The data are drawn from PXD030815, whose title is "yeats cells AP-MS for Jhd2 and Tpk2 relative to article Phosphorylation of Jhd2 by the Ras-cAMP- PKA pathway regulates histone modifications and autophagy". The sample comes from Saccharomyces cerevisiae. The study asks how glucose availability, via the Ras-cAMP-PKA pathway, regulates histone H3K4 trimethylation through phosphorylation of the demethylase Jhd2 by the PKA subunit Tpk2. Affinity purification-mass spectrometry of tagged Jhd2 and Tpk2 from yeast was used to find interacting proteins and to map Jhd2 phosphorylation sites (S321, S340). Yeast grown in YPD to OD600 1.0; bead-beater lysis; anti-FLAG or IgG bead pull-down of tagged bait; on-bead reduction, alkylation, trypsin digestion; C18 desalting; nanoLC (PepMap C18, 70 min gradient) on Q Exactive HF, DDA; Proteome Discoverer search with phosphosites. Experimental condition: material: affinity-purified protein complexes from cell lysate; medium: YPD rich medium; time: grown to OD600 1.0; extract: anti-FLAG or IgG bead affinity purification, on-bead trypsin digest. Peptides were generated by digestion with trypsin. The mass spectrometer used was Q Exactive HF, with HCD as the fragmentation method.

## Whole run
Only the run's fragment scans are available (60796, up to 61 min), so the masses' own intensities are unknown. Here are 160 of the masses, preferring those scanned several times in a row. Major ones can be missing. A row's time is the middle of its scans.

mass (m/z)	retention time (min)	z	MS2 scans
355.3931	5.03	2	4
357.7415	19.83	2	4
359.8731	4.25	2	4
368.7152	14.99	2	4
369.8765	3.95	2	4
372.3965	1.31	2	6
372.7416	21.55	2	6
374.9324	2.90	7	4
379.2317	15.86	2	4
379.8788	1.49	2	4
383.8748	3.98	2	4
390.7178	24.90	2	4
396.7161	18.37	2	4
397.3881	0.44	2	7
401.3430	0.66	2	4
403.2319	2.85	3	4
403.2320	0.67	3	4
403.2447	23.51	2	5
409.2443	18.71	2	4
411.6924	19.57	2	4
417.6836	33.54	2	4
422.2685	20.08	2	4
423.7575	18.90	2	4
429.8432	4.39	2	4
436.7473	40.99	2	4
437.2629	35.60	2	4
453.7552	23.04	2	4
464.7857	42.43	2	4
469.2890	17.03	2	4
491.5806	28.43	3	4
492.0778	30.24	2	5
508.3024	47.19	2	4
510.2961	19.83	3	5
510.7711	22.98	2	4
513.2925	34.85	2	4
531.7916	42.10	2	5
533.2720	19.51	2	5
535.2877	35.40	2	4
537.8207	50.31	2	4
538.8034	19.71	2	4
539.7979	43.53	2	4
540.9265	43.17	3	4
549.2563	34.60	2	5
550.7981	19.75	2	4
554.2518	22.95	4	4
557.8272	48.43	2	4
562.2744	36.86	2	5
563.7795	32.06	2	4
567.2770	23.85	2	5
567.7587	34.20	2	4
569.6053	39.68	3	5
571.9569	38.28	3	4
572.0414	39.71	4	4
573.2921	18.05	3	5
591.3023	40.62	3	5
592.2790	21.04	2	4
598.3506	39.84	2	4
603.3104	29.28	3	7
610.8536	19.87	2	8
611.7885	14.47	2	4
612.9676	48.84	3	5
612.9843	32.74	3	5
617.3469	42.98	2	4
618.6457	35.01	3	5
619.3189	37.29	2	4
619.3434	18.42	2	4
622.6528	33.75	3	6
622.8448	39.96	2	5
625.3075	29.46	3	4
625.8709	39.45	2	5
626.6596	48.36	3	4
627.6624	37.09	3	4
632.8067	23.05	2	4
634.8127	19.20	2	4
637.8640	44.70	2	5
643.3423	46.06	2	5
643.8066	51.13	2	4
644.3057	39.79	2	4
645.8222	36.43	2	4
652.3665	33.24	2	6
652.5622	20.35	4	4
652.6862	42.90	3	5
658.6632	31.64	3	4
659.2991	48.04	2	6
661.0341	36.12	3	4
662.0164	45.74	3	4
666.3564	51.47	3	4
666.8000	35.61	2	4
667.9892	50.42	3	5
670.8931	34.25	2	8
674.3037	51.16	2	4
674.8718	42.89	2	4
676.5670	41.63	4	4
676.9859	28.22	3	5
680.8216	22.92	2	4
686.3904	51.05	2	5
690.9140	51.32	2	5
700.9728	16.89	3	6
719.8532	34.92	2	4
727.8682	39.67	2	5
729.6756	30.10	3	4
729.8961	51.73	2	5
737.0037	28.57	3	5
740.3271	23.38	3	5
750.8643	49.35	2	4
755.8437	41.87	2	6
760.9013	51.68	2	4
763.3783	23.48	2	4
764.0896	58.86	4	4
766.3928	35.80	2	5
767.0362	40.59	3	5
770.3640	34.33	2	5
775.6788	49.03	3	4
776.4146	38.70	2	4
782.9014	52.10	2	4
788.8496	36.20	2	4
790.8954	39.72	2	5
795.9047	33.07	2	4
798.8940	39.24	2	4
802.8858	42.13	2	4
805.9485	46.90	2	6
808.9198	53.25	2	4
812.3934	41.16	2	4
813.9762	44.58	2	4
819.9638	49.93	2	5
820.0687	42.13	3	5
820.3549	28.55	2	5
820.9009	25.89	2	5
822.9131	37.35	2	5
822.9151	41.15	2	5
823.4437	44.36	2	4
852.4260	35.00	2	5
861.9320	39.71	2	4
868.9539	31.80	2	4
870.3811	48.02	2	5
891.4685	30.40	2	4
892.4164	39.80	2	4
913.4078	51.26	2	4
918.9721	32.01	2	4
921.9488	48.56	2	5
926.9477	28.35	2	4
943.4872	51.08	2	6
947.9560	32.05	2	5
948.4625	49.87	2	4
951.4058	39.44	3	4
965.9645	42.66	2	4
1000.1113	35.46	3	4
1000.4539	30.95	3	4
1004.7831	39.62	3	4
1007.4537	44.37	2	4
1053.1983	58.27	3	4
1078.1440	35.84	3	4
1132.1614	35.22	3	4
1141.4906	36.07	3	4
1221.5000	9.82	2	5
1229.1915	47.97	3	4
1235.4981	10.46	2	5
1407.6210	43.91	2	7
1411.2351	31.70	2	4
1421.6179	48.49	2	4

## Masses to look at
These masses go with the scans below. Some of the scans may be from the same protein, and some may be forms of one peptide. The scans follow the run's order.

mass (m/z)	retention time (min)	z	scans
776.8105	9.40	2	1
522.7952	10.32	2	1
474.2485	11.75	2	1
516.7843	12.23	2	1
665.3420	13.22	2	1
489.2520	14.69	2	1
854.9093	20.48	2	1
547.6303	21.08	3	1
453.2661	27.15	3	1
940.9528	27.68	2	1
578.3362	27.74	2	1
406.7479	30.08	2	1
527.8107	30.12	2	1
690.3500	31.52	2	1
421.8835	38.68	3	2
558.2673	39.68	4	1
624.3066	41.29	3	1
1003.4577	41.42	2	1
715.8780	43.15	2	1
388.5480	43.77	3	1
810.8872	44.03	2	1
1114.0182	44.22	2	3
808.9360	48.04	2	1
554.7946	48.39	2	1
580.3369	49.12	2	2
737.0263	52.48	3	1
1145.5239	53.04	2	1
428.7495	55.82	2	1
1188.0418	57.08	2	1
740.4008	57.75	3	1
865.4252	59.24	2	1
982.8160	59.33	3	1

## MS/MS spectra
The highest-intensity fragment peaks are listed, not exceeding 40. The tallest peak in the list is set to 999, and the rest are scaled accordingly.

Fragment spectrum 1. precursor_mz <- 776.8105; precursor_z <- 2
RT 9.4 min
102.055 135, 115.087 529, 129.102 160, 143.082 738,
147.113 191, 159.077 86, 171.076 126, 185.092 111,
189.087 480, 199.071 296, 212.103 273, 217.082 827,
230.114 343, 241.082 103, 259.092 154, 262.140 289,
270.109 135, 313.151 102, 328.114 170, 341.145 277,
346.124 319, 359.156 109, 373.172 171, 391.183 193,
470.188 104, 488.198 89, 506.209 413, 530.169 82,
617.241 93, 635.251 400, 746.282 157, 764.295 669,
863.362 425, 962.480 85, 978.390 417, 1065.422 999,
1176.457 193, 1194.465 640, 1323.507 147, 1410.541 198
Best hit: AASEESDVEEDEDK
Estimated confidence: almost certain
Alternatives: n/a
Fragment matches:
147.11: y1+
262.14: y2+
391.18: y3+
506.21: y4+
635.25: y5+
764.30: y6+
863.36: y7+
978.39: y8+
1065.42: y9+
1194.47: y10+
1323.51: y11+
1410.54: y12+
143.08: b2+
230.11: b3+
359.16: b4+
488.20: b5+
129.10: y1-H2O+
373.17: y3-H2O+
617.24: y5-H2O+
746.28: y6-H2O+
1176.46: y10-H2O+
212.10: b3-H2O+
341.15: b4-H2O+
470.19: b5-H2O+
115.09: a2+
159.08: internal AS
189.09: internal SE-CO
199.07: internal SE-H2O
217.08: internal SE
241.08: internal EE-H2O
259.09: internal EE
328.11: internal SEE-H2O
346.12: internal SEE
102.06: Imm-E

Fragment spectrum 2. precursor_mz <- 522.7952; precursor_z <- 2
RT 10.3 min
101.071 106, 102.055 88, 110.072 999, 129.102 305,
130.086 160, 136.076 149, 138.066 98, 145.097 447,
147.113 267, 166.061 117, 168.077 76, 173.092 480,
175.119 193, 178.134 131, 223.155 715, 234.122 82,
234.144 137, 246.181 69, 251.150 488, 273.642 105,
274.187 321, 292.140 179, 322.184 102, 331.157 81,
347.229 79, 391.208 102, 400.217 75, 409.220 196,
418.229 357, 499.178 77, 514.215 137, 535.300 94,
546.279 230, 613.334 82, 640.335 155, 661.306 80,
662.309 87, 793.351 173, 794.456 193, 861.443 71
Best hit: HIAGGVYTVK
Estimated confidence: almost certain
Alternatives: n/a
Fragment matches:
147.11: y1+
246.18: y2+
347.23: y3+
251.15: b2+
322.18: b3+
535.30: b6+
129.10: y1-H2O+
130.09: y1-NH3+
391.21: b8-H2O++
223.16: a2+
110.07: Imm-H
136.08: Imm-Y

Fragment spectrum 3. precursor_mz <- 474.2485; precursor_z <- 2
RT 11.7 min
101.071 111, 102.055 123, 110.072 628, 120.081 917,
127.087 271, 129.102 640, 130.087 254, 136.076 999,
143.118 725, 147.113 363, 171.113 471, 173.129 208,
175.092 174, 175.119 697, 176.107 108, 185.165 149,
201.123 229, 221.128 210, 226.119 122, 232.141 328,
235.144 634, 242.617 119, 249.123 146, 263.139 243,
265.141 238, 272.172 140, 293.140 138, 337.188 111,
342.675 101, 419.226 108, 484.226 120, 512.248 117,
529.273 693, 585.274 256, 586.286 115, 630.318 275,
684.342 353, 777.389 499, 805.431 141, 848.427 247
Best hit: VAFTPQER
Estimated confidence: almost certain
Alternatives: n/a
Fragment matches:
175.12: y1+
529.27: y4+
265.14: y4++
630.32: y5+
777.39: y6+
848.43: y7+
171.11: b2+
419.23: b4+
512.25: y4-NH3+
143.12: a2+
101.07: Imm-Q
102.06: Imm-E
120.08: Imm-F

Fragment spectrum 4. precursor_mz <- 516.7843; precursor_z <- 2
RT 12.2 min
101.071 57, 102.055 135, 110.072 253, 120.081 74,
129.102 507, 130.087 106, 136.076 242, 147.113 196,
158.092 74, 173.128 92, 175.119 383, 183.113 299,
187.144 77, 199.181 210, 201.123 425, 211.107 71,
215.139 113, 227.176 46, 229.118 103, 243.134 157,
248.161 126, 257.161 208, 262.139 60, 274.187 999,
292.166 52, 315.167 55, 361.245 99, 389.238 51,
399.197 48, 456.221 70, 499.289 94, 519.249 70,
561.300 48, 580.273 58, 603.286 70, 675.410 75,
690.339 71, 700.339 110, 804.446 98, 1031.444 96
Best hit: EVESNIITK
Estimated confidence: almost certain
Alternatives: n/a
Fragment matches:
147.11: y1+
248.16: y2+
361.25: y3+
675.41: y6+
804.45: y7+
229.12: b2+
129.10: y1-H2O+
130.09: y1-NH3+
211.11: b2-H2O+
102.06: a1+
201.12: a2+
315.17: internal SNI

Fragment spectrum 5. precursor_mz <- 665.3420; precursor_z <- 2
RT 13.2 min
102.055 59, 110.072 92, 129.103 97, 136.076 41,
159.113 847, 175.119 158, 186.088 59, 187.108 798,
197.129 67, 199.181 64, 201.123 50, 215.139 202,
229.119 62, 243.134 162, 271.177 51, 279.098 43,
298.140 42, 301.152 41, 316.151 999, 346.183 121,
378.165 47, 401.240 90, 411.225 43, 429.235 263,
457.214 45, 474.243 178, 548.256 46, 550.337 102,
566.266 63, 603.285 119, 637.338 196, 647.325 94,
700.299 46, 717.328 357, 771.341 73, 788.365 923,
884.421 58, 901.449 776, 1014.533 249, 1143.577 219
Best hit: SVEIIANEQGNR
Estimated confidence: almost certain
Alternatives: n/a
Fragment matches:
175.12: y1+
346.18: y3+
474.24: y4+
603.29: y5+
717.33: y6+
788.37: y7+
901.45: y8+
1014.53: y9+
1143.58: y10+
187.11: b2+
316.15: b3+
429.24: b4+
457.21: y4-NH3+
700.30: y6-NH3+
771.34: y7-NH3+
884.42: y8-NH3+
298.14: b3-H2O+
411.23: b4-H2O+
159.11: a2+
401.24: a4+
186.09: internal AN
201.12: internal VE-CO
215.14: internal EI-CO
229.12: internal VE
243.13: internal EI
102.06: Imm-E

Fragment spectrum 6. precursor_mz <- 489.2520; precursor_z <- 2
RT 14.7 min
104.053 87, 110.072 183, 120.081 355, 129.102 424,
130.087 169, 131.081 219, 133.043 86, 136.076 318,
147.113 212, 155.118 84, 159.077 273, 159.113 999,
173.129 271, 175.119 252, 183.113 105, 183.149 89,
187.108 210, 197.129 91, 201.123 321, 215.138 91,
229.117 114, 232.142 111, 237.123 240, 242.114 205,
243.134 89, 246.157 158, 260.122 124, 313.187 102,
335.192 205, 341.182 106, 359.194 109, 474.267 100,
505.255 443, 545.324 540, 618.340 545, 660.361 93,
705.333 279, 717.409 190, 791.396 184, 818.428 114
Best hit: SVMDPITSK
Estimated confidence: almost certain
Alternatives: n/a
Fragment matches:
147.11: y1+
335.19: y3+
545.32: y5+
660.36: y6+
791.40: y7+
187.11: b2+
129.10: y1-H2O+
130.09: y1-NH3+
159.11: a2+
104.05: Imm-M

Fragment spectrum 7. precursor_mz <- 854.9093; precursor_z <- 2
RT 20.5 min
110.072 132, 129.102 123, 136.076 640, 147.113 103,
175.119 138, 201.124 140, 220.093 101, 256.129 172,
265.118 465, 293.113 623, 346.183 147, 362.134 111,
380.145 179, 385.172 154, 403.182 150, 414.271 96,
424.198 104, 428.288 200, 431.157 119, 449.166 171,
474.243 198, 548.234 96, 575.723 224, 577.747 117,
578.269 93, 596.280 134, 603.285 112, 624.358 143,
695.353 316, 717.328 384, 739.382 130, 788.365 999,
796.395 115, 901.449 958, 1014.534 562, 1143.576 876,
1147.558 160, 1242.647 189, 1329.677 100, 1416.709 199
Relative to scan 5, this peptide measures about 379.13 Da heavier. The peaks in common include that scan's y3+, y4+, y5+, y6+, y7+, y8+, y9+ and y10+.
Best hit: YESSVEIIANEQGNR
Estimated confidence: almost certain
Alternatives: n/a
Fragment matches:
175.12: y1+
346.18: y3+
474.24: y4+
603.29: y5+
717.33: y6+
788.37: y7+
901.45: y8+
1014.53: y9+
1143.58: y10+
1242.65: y11+
1329.68: y12+
1416.71: y13+
293.11: b2+
380.15: b3+
362.13: b3-H2O+
449.17: b4-H2O+
548.23: b5-H2O+
265.12: a2+
403.18: internal ESSV
136.08: Imm-Y

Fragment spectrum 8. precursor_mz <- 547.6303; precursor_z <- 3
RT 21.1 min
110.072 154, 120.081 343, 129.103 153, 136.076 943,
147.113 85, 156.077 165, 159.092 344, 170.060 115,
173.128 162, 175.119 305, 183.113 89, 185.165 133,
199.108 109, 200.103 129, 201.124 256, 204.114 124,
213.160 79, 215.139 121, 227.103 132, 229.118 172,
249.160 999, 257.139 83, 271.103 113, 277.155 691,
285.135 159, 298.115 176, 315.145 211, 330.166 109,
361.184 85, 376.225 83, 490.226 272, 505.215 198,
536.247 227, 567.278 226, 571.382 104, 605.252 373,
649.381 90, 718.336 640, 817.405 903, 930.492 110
Best hit: LDDPEAVSKDPLLTK
Estimated confidence: about even
Alternatives: n/a
Fragment matches:
147.11: y1+
571.38: y5+
649.38: y12++
229.12: b2+
129.10: y1-H2O+
201.12: a2+

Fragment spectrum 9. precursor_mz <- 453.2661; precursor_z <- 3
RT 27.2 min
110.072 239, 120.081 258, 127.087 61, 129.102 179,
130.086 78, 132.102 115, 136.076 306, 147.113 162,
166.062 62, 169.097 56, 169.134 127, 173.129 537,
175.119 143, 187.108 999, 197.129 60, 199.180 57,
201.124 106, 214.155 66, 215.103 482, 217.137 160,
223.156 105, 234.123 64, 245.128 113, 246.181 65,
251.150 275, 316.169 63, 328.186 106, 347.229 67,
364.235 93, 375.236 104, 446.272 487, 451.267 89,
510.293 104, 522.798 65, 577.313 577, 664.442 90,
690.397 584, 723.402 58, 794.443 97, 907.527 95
Against scan 2, the neutral mass is about 313.20 Da heavier. Recurring here: scan 2's y1+, y2+ and y3+.
Best hit: SLLHIAGGVYTVK
Estimated confidence: almost certain
Alternatives: n/a
Fragment matches:
147.11: y1+
246.18: y2+
347.23: y3+
510.29: y4+
723.40: y7+
794.44: y8+
907.53: y9+
522.80: y10++
201.12: b2+
451.27: b4+
129.10: y1-H2O+
130.09: y1-NH3+
173.13: a2+
364.24: internal LLH
110.07: Imm-H
136.08: Imm-Y

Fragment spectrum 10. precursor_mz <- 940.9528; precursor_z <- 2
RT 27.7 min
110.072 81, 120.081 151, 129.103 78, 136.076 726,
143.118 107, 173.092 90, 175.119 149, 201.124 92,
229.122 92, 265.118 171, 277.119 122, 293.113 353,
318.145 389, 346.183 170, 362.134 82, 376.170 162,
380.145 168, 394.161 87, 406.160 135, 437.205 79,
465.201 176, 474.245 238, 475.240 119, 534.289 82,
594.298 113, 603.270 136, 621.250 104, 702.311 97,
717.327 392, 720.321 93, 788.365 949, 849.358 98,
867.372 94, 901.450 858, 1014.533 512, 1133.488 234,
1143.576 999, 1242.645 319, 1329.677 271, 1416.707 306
Relative to scan 7, this peptide measures about 172.09 Da heavier. Shared peaks include that scan's y6+, y7+, y8+, y9+, y10+, y11+, y12+ and y13+. Moved by the same mass: that scan's b2+ to 465.20 (b4+ here).
Best hit: ATYESSVEIIANEQGNR
Estimated confidence: almost certain
Alternatives: n/a
Fragment matches:
175.12: y1+
346.18: y3+
474.25: y4+
717.33: y6+
788.37: y7+
901.45: y8+
1014.53: y9+
1143.58: y10+
1242.65: y11+
1329.68: y12+
1416.71: y13+
173.09: b2+
465.20: b4+
867.37: b8+
318.15: b3-H2O+
621.25: b6-H2O+
720.32: b7-H2O+
849.36: b8-H2O+
437.21: a4+
265.12: internal TY
293.11: internal YE
362.13: internal YES-H2O
380.15: internal YES
394.16: internal TYE
136.08: Imm-Y

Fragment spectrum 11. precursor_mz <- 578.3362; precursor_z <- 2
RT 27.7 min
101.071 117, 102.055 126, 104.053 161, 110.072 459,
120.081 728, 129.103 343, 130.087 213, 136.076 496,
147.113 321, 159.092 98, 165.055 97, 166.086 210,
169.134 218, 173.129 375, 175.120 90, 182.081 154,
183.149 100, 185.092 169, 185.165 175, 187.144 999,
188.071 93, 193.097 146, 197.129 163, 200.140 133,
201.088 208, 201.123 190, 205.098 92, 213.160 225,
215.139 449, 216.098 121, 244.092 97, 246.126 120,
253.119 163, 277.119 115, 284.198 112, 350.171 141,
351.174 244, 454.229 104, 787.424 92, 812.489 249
Best hit: TLEPVEQVLK
Estimated confidence: about even
Alternatives: n/a
Fragment matches:
147.11: y1+
812.49: y7+
215.14: b2+
129.10: y1-H2O+
130.09: y1-NH3+
197.13: b2-H2O+
187.14: a2+
454.23: internal PVEQ
101.07: Imm-Q
102.06: Imm-E

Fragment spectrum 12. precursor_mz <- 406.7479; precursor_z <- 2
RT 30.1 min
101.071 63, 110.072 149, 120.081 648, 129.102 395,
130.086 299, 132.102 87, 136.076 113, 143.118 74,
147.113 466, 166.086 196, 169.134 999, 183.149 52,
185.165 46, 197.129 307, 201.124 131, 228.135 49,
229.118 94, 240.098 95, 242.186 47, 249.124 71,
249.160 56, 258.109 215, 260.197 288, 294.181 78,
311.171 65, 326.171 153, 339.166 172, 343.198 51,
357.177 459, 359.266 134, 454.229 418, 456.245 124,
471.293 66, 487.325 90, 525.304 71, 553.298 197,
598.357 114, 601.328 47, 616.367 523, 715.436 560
Best hit: PVEQVLK
Estimated confidence: almost certain
Alternatives: n/a
Fragment matches:
147.11: y1+
260.20: y2+
359.27: y3+
487.33: y4+
616.37: y5+
715.44: y6+
197.13: b2+
326.17: b3+
454.23: b4+
553.30: b5+
129.10: y1-H2O+
130.09: y1-NH3+
242.19: y2-H2O+
598.36: y5-H2O+
169.13: a2+
525.30: a5+
201.12: internal VE-CO
228.14: internal QV
229.12: internal VE
240.10: internal EQ-H2O
258.11: internal EQ
339.17: internal VEQ-H2O
357.18: internal VEQ
456.25: internal VEQV
101.07: Imm-Q

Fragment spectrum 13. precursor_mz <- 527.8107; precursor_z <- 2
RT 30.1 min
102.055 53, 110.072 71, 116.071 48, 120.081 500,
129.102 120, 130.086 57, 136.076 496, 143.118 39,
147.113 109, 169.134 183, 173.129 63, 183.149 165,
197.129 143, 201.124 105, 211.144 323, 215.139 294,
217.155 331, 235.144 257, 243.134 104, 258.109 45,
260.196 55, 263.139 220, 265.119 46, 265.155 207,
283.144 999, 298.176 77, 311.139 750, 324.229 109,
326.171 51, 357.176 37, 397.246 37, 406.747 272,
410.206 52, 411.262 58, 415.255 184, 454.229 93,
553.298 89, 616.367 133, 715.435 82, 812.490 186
Compared with scan 12, the neutral mass is about 242.13 Da heavier. The peaks in common include scan 12's y1+, y2+, y5+ and y6+.
Best hit: LEPVEQVLK
Estimated confidence: almost certain
Alternatives: n/a
Fragment matches:
147.11: y1+
260.20: y2+
616.37: y5+
715.44: y6+
812.49: y7+
406.75: y7++
243.13: b2+
129.10: y1-H2O+
130.09: y1-NH3+
215.14: a2+
102.06: Imm-E

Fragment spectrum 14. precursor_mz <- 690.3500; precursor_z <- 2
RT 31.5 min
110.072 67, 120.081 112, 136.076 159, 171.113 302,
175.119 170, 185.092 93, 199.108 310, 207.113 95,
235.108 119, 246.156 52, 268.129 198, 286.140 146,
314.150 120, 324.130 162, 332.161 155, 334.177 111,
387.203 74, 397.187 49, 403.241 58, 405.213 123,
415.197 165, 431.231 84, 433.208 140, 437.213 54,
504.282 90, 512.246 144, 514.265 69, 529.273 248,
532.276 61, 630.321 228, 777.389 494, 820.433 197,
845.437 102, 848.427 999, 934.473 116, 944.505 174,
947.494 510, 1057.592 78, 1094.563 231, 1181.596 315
Relative to scan 3, this peptide measures about 432.20 Da heavier. The peaks in common include scan 3's y1+, y4+, y5+, y6+ and y7+.
Best hit: TPSFVAFTPQER
Estimated confidence: almost certain
Alternatives: n/a
Fragment matches:
175.12: y1+
529.27: y4+
630.32: y5+
777.39: y6+
848.43: y7+
947.49: y8+
1094.56: y9+
1181.60: y10+
199.11: b2+
286.14: b3+
433.21: b4+
532.28: b5+
512.25: y4-NH3+
268.13: b3-H2O+
415.20: b4-H2O+
514.27: b5-H2O+
171.11: a2+
405.21: a4+
504.28: a5+
185.09: internal PS
207.11: internal SF-CO
235.11: internal SF
314.15: internal PSF-H2O
332.16: internal PSF
334.18: internal SFV
431.23: internal PSFV
120.08: Imm-F

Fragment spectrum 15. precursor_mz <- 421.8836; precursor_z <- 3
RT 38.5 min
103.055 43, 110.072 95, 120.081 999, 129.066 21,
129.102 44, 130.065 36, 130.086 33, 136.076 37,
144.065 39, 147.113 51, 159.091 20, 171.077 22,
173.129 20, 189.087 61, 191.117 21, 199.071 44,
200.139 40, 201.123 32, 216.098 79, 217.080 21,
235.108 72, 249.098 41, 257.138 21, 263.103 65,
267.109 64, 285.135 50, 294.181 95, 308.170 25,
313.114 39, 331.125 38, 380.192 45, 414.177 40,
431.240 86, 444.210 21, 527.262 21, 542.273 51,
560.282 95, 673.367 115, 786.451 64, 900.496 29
Best hit: FDTNLLEHFK
Estimated confidence: almost certain
Alternatives: n/a
Fragment matches:
147.11: y1+
294.18: y2+
431.24: y3+
560.28: y4+
673.37: y5+
786.45: y6+
900.50: y7+
263.10: b2+
129.10: y1-H2O+
130.09: y1-NH3+
542.27: y4-H2O+
235.11: a2+
189.09: internal DT-CO
199.07: internal DT-H2O
216.10: internal TN
217.08: internal DT
249.10: internal EH-H2O
257.14: internal HF-CO
267.11: internal EH
285.14: internal HF
313.11: internal DTN-H2O
331.13: internal DTN
380.19: internal LEH
414.18: internal EHF
444.21: internal DTNL
527.26: internal LEHF
110.07: Imm-H
120.08: Imm-F

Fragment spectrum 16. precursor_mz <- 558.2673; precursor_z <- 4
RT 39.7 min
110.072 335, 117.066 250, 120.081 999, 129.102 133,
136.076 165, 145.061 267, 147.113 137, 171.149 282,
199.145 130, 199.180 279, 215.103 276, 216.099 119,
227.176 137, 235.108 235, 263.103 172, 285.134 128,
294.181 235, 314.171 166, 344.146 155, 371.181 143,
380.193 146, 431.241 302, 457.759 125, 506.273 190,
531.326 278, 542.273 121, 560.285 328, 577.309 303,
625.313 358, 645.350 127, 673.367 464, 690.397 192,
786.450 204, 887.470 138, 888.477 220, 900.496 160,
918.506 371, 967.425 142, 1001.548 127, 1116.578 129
Against scan 15, this peptide measures about 966.41 Da heavier. Shared peaks include that scan's y1+, y2+, y3+, y4+, y5+, y6+ and y7+.
Best hit: SGNTHLGGQDFDTNLLEHFK
Estimated confidence: almost certain
Alternatives: n/a
Fragment matches:
147.11: y1+
294.18: y2+
431.24: y3+
560.29: y4+
673.37: y5+
786.45: y6+
900.50: y7+
1001.55: y8+
1116.58: y9+
145.06: b2+
967.43: b10+
129.10: y1-H2O+
542.27: y4-H2O+
117.07: a2+
199.18: internal LL-CO
216.10: internal NT
227.18: internal LL
235.11: internal DF-CO
263.10: internal DF
285.13: internal HF
380.19: internal LEH
110.07: Imm-H
120.08: Imm-F

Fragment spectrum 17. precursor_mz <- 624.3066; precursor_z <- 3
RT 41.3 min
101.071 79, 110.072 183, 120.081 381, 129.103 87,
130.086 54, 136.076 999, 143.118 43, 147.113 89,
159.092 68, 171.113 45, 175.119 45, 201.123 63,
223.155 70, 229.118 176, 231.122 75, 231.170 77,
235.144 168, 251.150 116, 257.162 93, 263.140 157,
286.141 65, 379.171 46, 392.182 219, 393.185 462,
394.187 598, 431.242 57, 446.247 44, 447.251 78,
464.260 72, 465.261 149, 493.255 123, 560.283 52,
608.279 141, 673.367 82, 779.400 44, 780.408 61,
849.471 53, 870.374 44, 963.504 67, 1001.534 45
Against scan 16, this peptide measures about 359.14 Da lighter. Recurring here: that scan's y1+, y3+, y4+, y5+ and y8+. Shifted by that mass: scan 16's b10+ to 608.28 (b6+ here).
Best hit: HLGGQDFDTNLLEHFK
Estimated confidence: almost certain
Alternatives: n/a
Fragment matches:
147.11: y1+
431.24: y3+
560.28: y4+
673.37: y5+
1001.53: y8+
251.15: b2+
493.26: b5+
608.28: b6+
870.37: b8+
129.10: y1-H2O+
130.09: y1-NH3+
223.16: a2+
101.07: Imm-Q
110.07: Imm-H
120.08: Imm-F

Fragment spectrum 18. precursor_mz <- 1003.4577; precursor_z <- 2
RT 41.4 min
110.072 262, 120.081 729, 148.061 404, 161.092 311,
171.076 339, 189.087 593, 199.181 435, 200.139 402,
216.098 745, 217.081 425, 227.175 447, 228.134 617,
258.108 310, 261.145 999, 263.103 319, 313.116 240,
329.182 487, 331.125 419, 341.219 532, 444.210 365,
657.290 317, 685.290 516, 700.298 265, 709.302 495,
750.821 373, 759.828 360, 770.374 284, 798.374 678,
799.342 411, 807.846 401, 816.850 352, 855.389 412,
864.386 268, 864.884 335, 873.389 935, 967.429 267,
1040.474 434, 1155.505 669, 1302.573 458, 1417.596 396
Best hit: STSGNTHLGGQDFDTNLLE
Estimated confidence: almost certain
Alternatives: n/a
Fragment matches:
148.06: y1+
261.15: y2+
189.09: b2+
685.29: b7+
798.37: b8+
855.39: b9+
1040.47: b11+
1155.51: b12+
1302.57: b13+
1417.60: b14+
709.30: b14++
759.83: b15++
816.85: b16++
873.39: b17++
171.08: b2-H2O+
258.11: b3-H2O+
700.30: b14-H2O++
750.82: b15-H2O++
807.85: b16-H2O++
864.39: b17-H2O++
864.88: b17-NH3++
161.09: a2+
770.37: a8+
199.18: internal LL-CO
200.14: internal NL-CO
216.10: internal NT
217.08: internal DT
227.18: internal LL
228.13: internal NL
263.10: internal DF
313.12: internal DTN-H2O
329.18: internal TNL
331.13: internal DTN
341.22: internal NLL
444.21: internal DTNL
110.07: Imm-H
120.08: Imm-F

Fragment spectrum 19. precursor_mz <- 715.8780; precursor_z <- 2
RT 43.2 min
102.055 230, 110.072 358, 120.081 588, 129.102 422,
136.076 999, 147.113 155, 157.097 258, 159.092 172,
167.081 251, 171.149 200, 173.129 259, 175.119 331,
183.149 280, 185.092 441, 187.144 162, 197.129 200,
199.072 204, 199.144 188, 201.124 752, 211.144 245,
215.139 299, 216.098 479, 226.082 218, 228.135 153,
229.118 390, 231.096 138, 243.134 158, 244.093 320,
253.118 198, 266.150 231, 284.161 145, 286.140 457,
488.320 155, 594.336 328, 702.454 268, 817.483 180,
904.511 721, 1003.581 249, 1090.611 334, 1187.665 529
Best hit: NEPSVSDTISILR
Estimated confidence: almost certain
Alternatives: n/a
Fragment matches:
175.12: y1+
488.32: y4+
702.45: y6+
817.48: y7+
904.51: y8+
1003.58: y9+
1090.61: y10+
1187.67: y11+
594.34: y11++
244.09: b2+
226.08: b2-H2O+
216.10: a2+
266.15: internal PSV-H2O
284.16: internal PSV
102.06: Imm-E

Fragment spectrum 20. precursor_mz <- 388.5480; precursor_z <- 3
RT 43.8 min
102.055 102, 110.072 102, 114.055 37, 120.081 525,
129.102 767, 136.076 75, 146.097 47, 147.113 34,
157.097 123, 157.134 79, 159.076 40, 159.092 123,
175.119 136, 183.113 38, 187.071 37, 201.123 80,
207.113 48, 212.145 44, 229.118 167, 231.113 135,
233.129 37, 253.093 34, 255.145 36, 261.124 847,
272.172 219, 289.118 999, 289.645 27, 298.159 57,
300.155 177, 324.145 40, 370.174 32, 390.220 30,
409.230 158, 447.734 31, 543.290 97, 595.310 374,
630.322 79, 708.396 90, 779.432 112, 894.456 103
Best hit: GVLDAIWHPR
Estimated confidence: almost certain
Alternatives: n/a
Fragment matches:
175.12: y1+
272.17: y2+
409.23: y3+
595.31: y4+
298.16: y4++
708.40: y5+
779.43: y6+
390.22: y6++
894.46: y7+
447.73: y7++
157.10: b2+
255.15: y2-NH3+
289.65: y4-NH3++
129.10: a2+
300.16: internal LDA
110.07: Imm-H
159.09: Imm-W

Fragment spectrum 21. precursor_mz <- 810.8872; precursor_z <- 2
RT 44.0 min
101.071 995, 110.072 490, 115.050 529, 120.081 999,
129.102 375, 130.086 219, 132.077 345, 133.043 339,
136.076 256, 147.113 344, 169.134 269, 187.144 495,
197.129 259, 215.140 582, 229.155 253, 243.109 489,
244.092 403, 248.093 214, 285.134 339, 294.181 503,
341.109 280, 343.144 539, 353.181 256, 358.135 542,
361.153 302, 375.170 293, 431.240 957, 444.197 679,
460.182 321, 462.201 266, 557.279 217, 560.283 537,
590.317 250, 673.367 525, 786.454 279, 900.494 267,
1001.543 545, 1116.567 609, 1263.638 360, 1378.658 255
Relative to scan 17, the neutral mass is about 250.14 Da lighter. Shared peaks include scan 17's y1+, y3+, y4+, y5+ and y8+. Moved by the same mass: that scan's b6+ to 358.14 (b4+ here).
Best hit: GGQDFDTNLLEHFK
Estimated confidence: almost certain
Alternatives: n/a
Fragment matches:
147.11: y1+
294.18: y2+
431.24: y3+
560.28: y4+
673.37: y5+
786.45: y6+
900.49: y7+
1001.54: y8+
1116.57: y9+
1263.64: y10+
1378.66: y11+
115.05: b2+
243.11: b3+
358.14: b4+
129.10: y1-H2O+
130.09: y1-NH3+
341.11: b4-NH3+
244.09: internal QD
285.13: internal HF
101.07: Imm-Q
110.07: Imm-H
120.08: Imm-F

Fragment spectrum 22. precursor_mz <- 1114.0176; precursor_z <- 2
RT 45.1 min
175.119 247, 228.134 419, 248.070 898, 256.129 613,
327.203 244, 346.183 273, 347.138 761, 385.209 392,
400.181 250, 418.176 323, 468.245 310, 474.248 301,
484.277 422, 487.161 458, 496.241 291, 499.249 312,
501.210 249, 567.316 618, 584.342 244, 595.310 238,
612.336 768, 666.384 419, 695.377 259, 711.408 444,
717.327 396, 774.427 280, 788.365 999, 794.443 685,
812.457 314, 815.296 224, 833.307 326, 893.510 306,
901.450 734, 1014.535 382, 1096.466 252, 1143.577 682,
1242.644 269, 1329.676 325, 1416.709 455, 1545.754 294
Compared with scan 10, the neutral mass is about 346.13 Da heavier. Recurring here: that scan's y6+, y7+, y8+, y9+, y10+, y11+, y12+ and y13+.
Best hit: SC[Carbamidomethyl]VATYESSVEIIANEQGNR
Estimated confidence: almost certain
Alternatives: n/a
Fragment matches:
175.12: y1+
346.18: y3+
717.33: y6+
788.37: y7+
901.45: y8+
1014.54: y9+
1143.58: y10+
1242.64: y11+
1329.68: y12+
1416.71: y13+
1545.75: y14+
248.07: b2+
347.14: b3+
418.18: b4+
501.21: b5-H2O+

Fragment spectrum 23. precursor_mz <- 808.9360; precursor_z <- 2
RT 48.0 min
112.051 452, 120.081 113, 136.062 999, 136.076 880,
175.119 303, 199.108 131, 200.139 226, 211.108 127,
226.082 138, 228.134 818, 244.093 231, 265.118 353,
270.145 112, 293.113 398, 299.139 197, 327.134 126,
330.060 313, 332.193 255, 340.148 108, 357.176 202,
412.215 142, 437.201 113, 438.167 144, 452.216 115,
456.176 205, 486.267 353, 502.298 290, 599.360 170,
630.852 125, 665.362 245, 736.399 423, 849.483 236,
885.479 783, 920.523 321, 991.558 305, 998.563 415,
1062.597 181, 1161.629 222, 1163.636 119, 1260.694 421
Best hit: INEPTAAAIAYGLGAGK
Estimated confidence: almost certain
Alternatives: n/a
Fragment matches:
332.19: y4+
502.30: y6+
665.36: y7+
736.40: y8+
849.48: y9+
920.52: y10+
991.56: y11+
1062.60: y12+
1163.64: y13+
1260.69: y14+
630.85: y14++
228.13: b2+
357.18: b3+
211.11: b2-NH3+
340.15: b3-NH3+
437.20: b4-NH3+
200.14: a2+
199.11: internal PT
226.08: internal NE-H2O
244.09: internal NE
270.15: internal PTA
136.08: Imm-Y

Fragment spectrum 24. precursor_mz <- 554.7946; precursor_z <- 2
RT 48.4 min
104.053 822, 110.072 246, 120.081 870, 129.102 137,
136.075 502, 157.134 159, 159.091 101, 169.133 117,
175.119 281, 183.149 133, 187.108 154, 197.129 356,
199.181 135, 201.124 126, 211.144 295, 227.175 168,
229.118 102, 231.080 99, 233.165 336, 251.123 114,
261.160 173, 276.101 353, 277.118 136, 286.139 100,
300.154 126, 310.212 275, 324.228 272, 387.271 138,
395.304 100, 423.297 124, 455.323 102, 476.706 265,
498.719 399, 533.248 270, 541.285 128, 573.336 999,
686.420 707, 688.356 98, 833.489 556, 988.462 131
Best hit: SGMFLGEVLR
Estimated confidence: almost certain
Alternatives: n/a
Fragment matches:
175.12: y1+
387.27: y3+
573.34: y5+
686.42: y6+
833.49: y7+
276.10: b3+
201.12: internal EV-CO
229.12: internal EV
233.17: internal FL-CO
261.16: internal FL
286.14: internal GEV
300.15: internal LGE
104.05: Imm-M
120.08: Imm-F

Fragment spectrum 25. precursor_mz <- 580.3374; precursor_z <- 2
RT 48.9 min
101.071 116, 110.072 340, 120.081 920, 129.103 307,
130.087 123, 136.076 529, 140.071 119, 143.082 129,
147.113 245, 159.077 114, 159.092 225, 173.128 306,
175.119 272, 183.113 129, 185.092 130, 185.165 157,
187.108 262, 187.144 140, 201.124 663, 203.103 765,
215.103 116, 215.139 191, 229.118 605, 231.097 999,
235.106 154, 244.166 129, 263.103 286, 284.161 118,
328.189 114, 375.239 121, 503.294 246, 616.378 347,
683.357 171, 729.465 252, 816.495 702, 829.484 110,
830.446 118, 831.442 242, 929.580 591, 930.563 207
Best hit: TELSLLQSLR
Estimated confidence: almost certain
Alternatives: n/a
Fragment matches:
175.12: y1+
375.24: y3+
503.29: y4+
616.38: y5+
729.47: y6+
816.50: y7+
929.58: y8+
231.10: b2+
203.10: a2+
101.07: Imm-Q

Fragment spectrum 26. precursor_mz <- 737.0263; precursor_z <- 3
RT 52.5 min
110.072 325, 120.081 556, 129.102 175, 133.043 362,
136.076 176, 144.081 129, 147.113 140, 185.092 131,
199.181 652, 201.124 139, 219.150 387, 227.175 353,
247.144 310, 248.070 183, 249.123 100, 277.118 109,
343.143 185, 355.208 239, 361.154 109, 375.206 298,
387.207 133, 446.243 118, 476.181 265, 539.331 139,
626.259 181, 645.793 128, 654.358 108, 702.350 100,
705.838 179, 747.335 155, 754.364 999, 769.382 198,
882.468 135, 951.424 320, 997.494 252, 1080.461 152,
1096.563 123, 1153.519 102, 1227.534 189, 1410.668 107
Best hit: LIC[Carbamidomethyl]SIDPPGC[Carbamidomethyl]VDIDDALHAK
Estimated confidence: almost certain
Alternatives: n/a
Fragment matches:
147.11: y1+
355.21: y3+
539.33: y5+
654.36: y6+
769.38: y7+
882.47: y8+
997.49: y9+
1096.56: y10+
1410.67: y13+
705.84: y13++
754.36: y14++
227.18: b2+
387.21: b3+
702.35: b6+
129.10: y1-H2O+
201.12: y2-NH3+
199.18: a2+
248.07: internal C[Carbamidomethyl]S
343.14: internal IC[Carbamidomethyl]S-H2O
361.15: internal IC[Carbamidomethyl]S
476.18: internal C[Carbamidomethyl]SID
626.26: internal PPGC[Carbamidomethyl]VD
110.07: Imm-H
133.04: Imm-C(cam)

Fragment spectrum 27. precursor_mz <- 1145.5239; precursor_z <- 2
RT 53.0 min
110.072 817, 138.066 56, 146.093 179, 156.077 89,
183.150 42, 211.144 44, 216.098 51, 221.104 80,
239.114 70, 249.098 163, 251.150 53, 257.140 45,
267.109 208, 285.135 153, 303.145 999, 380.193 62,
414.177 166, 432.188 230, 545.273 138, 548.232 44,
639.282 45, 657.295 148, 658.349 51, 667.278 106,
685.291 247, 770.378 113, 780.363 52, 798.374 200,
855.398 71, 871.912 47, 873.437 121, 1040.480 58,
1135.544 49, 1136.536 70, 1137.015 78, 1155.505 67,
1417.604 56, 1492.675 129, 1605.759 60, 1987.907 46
Relative to scan 18, this peptide measures about 284.13 Da heavier. Recurring here: that scan's b7+, b8+, b9+, b11+, b12+ and b14+. Moved by the same mass: that scan's y1+ to 432.19 (y3+ here), y2+ to 545.27 (y4+ here).
Best hit: STSGNTHLGGQDFDTNLLEHF
Estimated confidence: almost certain
Alternatives: n/a
Fragment matches:
303.15: y2+
432.19: y3+
545.27: y4+
1135.54: y9+
1492.68: y13+
1605.76: y14+
871.91: y15++
548.23: b6+
685.29: b7+
798.37: b8+
855.40: b9+
1040.48: b11+
1155.51: b12+
1417.60: b14+
1987.91: b19+
285.14: y2-H2O+
414.18: y3-H2O+
667.28: b7-H2O+
780.36: b8-H2O+
657.30: a7+
770.38: a8+
1137.02: prec-NH3++
216.10: internal NT
221.10: internal TH-H2O
239.11: internal TH
249.10: internal EH-H2O
251.15: internal HL
267.11: internal EH
380.19: internal LEH
110.07: Imm-H

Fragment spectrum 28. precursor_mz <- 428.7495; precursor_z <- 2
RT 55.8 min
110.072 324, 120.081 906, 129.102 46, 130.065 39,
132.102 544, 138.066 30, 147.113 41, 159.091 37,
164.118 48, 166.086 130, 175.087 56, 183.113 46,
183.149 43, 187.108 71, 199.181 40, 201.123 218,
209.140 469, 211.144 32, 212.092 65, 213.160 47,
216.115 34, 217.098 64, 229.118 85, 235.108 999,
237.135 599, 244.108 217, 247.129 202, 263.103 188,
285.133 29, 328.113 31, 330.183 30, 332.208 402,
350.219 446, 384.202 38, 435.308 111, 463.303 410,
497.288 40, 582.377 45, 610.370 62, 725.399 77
Best hit: HVLIFDL
Estimated confidence: almost certain
Alternatives: n/a
Fragment matches:
132.10: y1+
247.13: y2+
237.14: b2+
350.22: b3+
463.30: b4+
610.37: b5+
725.40: b6+
229.12: y2-H2O+
332.21: b3-H2O+
209.14: a2+
435.31: a4+
582.38: a5+
213.16: internal VL
235.11: internal FD-CO
263.10: internal FD
110.07: Imm-H
120.08: Imm-F

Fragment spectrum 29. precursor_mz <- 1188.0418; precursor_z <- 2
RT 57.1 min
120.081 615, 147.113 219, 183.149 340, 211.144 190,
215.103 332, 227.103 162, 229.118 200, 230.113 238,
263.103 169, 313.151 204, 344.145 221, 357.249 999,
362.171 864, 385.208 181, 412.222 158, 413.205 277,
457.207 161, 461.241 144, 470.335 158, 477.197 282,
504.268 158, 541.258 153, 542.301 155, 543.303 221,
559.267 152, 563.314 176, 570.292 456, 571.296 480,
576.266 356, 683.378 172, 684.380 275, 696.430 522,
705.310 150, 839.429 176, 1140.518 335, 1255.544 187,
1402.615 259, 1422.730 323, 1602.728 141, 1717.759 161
Best hit: QTTVEVDSLFDGEDFESSLTR
Estimated confidence: highly likely
Alternatives: n/a
Fragment matches:
563.31: y5+
839.43: y7+
1140.52: y10+
1255.54: y11+
1402.62: y12+
1602.73: y14+
1717.76: y15+
230.11: b2+
559.27: b5+
313.15: b3-H2O+
412.22: b4-H2O+
413.21: b4-NH3+
541.26: b5-H2O+
344.15: internal EVD
120.08: Imm-F

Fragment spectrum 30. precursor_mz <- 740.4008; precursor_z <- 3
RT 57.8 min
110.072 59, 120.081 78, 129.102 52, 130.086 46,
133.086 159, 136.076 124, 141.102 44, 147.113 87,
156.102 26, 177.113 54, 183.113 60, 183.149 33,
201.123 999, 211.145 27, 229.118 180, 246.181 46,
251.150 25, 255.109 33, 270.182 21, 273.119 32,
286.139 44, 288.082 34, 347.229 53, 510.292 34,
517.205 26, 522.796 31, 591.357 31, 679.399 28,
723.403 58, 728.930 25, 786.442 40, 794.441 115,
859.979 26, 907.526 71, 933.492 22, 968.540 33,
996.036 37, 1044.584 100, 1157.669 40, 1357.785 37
Relative to scan 9, this peptide measures about 861.40 Da heavier. Recurring here: that scan's y1+, y2+, y3+, y4+, y7+, y8+, y9+ and y10++.
Best hit: DLGGGTFDVSLLHIAGGVYTVK
Estimated confidence: highly likely
Alternatives: n/a
Fragment matches:
147.11: y1+
246.18: y2+
347.23: y3+
510.29: y4+
723.40: y7+
794.44: y8+
907.53: y9+
1044.58: y10+
522.80: y10++
1157.67: y11+
1357.79: y13+
679.40: y13++
728.93: y14++
786.44: y15++
859.98: y16++
996.04: y20++
229.12: b2+
286.14: b3+
129.10: y1-H2O+
130.09: y1-NH3+
201.12: a2+
251.15: internal LH
273.12: internal GGGT
110.07: Imm-H
120.08: Imm-F
136.08: Imm-Y

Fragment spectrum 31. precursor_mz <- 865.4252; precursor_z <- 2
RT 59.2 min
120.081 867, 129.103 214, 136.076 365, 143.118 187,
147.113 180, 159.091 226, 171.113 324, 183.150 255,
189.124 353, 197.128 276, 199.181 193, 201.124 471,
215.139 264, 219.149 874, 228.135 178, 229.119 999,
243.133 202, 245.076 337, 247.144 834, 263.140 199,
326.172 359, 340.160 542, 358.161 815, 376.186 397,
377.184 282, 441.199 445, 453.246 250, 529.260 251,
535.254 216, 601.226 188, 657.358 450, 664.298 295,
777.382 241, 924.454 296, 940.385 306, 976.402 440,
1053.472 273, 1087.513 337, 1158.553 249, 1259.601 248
Best hit: LDELTAYFIEQMEK
Estimated confidence: almost certain
Alternatives: n/a
Fragment matches:
147.11: y1+
535.25: y4+
664.30: y5+
777.38: y6+
924.45: y7+
1087.51: y8+
1158.55: y9+
1259.60: y10+
229.12: b2+
358.16: b3+
129.10: y1-H2O+
201.12: a2+
120.08: Imm-F
136.08: Imm-Y

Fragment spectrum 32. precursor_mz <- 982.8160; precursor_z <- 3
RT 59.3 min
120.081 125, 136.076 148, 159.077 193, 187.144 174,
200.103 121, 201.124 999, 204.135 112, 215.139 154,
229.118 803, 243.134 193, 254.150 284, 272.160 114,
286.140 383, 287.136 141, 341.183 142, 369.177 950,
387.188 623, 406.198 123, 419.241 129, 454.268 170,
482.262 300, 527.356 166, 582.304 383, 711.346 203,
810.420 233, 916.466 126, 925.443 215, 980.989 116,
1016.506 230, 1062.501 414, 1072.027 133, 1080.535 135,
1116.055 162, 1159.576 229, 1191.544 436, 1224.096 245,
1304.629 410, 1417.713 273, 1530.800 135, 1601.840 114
Best hit: DLGTIESAQAETEALLLEHDVEYRPF
Estimated confidence: almost certain
Alternatives: n/a
Fragment matches:
419.24: y3+
582.30: y4+
711.35: y5+
810.42: y6+
925.44: y7+
1062.50: y8+
1191.54: y9+
1304.63: y10+
1417.71: y11+
1530.80: y12+
1601.84: y13+
916.47: y15++
980.99: y16++
1016.51: y17++
1080.54: y18++
1116.06: y19++
1159.58: y20++
1224.10: y21++
229.12: b2+
286.14: b3+
387.19: b4+
1072.03: y18-NH3++
369.18: b4-H2O+
482.26: b5-H2O+
201.12: a2+
159.08: internal GT
187.14: internal TI-CO
200.10: internal AQ
215.14: internal TI
243.13: internal IE
254.15: internal LGT-H2O
272.16: internal LGT
287.14: internal SAQ
120.08: Imm-F
136.08: Imm-Y

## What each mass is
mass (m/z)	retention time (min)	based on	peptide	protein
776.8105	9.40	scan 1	AASEESDVEEDEDK	ERB1
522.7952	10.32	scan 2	HIAGGVYTVK	SSB2 (or a close relative)
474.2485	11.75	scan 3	VAFTPQER	SSB2
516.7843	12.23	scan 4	EVESNIITK	DIS3
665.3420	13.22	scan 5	SVEIIANEQGNR	SSB2 (or a close relative)
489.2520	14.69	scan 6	SVMDPITSK	DIS3
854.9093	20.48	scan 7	YESSVEIIANEQGNR	SSB2 (or a close relative)
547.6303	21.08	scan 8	LDDPEAVSKDPLLTK (uncertain)	DIS3, if the peptide is right
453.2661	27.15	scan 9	SLLHIAGGVYTVK	SSB2 (or a close relative)
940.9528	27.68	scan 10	ATYESSVEIIANEQGNR	SSB2 (or a close relative)
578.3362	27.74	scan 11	TLEPVEQVLK (uncertain)	SSB2 (or a close relative), if the peptide is right
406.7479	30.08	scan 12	PVEQVLK	SSB2 (or a close relative)
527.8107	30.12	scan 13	LEPVEQVLK	SSB2 (or a close relative)
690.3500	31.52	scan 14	TPSFVAFTPQER	SSB2
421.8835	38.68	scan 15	FDTNLLEHFK	SSB2 (or a close relative)
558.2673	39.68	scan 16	SGNTHLGGQDFDTNLLEHFK	SSB2 (or a close relative)
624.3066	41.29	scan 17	HLGGQDFDTNLLEHFK	SSB2 (or a close relative)
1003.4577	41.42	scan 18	STSGNTHLGGQDFDTNLLE	SSB2 (or a close relative)
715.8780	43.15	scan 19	NEPSVSDTISILR	HSP78
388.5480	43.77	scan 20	GVLDAIWHPR	ERB1
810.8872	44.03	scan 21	GGQDFDTNLLEHFK	SSB2 (or a close relative)
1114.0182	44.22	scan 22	SC[Carbamidomethyl]VATYESSVEIIANEQGNR	SSB2 (or a close relative)
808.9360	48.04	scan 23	INEPTAAAIAYGLGAGK	SSB2 (or a close relative)
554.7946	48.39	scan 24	SGMFLGEVLR	GLK1
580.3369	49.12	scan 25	TELSLLQSLR	GLK1
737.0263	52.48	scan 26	LIC[Carbamidomethyl]SIDPPGC[Carbamidomethyl]VDIDDALHAK	DIS3
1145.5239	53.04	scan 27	STSGNTHLGGQDFDTNLLEHF	SSB2 (or a close relative)
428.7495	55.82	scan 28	HVLIFDL	SSB2 (or a close relative)
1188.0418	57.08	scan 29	QTTVEVDSLFDGEDFESSLTR	SSB2 (or a close relative)
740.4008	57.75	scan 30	DLGGGTFDVSLLHIAGGVYTVK	SSB2 (or a close relative)
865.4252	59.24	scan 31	LDELTAYFIEQMEK	GLK1
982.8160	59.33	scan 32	DLGTIESAQAETEALLLEHDVEYRPF	DIS3

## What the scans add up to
- Scans 1 and 20: 2 peptides of Ribosome biogenesis protein ERB1 (ERB1, Q04660). These scans cover residues 18-31 and 780-789 of its 807 residues.
- Scans 2, 3, 5, 7, 9, 10, 12, 13, 14, 15, 16, 17, 18, 21, 22, 23, 27, 28, 29 and 30: 20 peptides of Ribosome-associated molecular chaperone SSB2 (SSB2, P40150). These scans cover residues 19-38, 40-51, 175-191, 197-245, 282-302 and 317-325 of its 613 residues. 18 of the peptides could also come from a close relative. Scan 11 may belong here too.
- Scans 4, 6, 26 and 32: 4 peptides of Exosome complex exonuclease DIS3 (DIS3, Q08162). These scans cover residues 208-216, 470-495, 538-557 and 985-993 of its 1001 residues. Scan 8 may belong here too.
- Scans 24, 25 and 31: 3 peptides of Glucokinase-1 (GLK1, P17709). These scans cover residues 32-45, 327-336 and 387-396 of its 500 residues.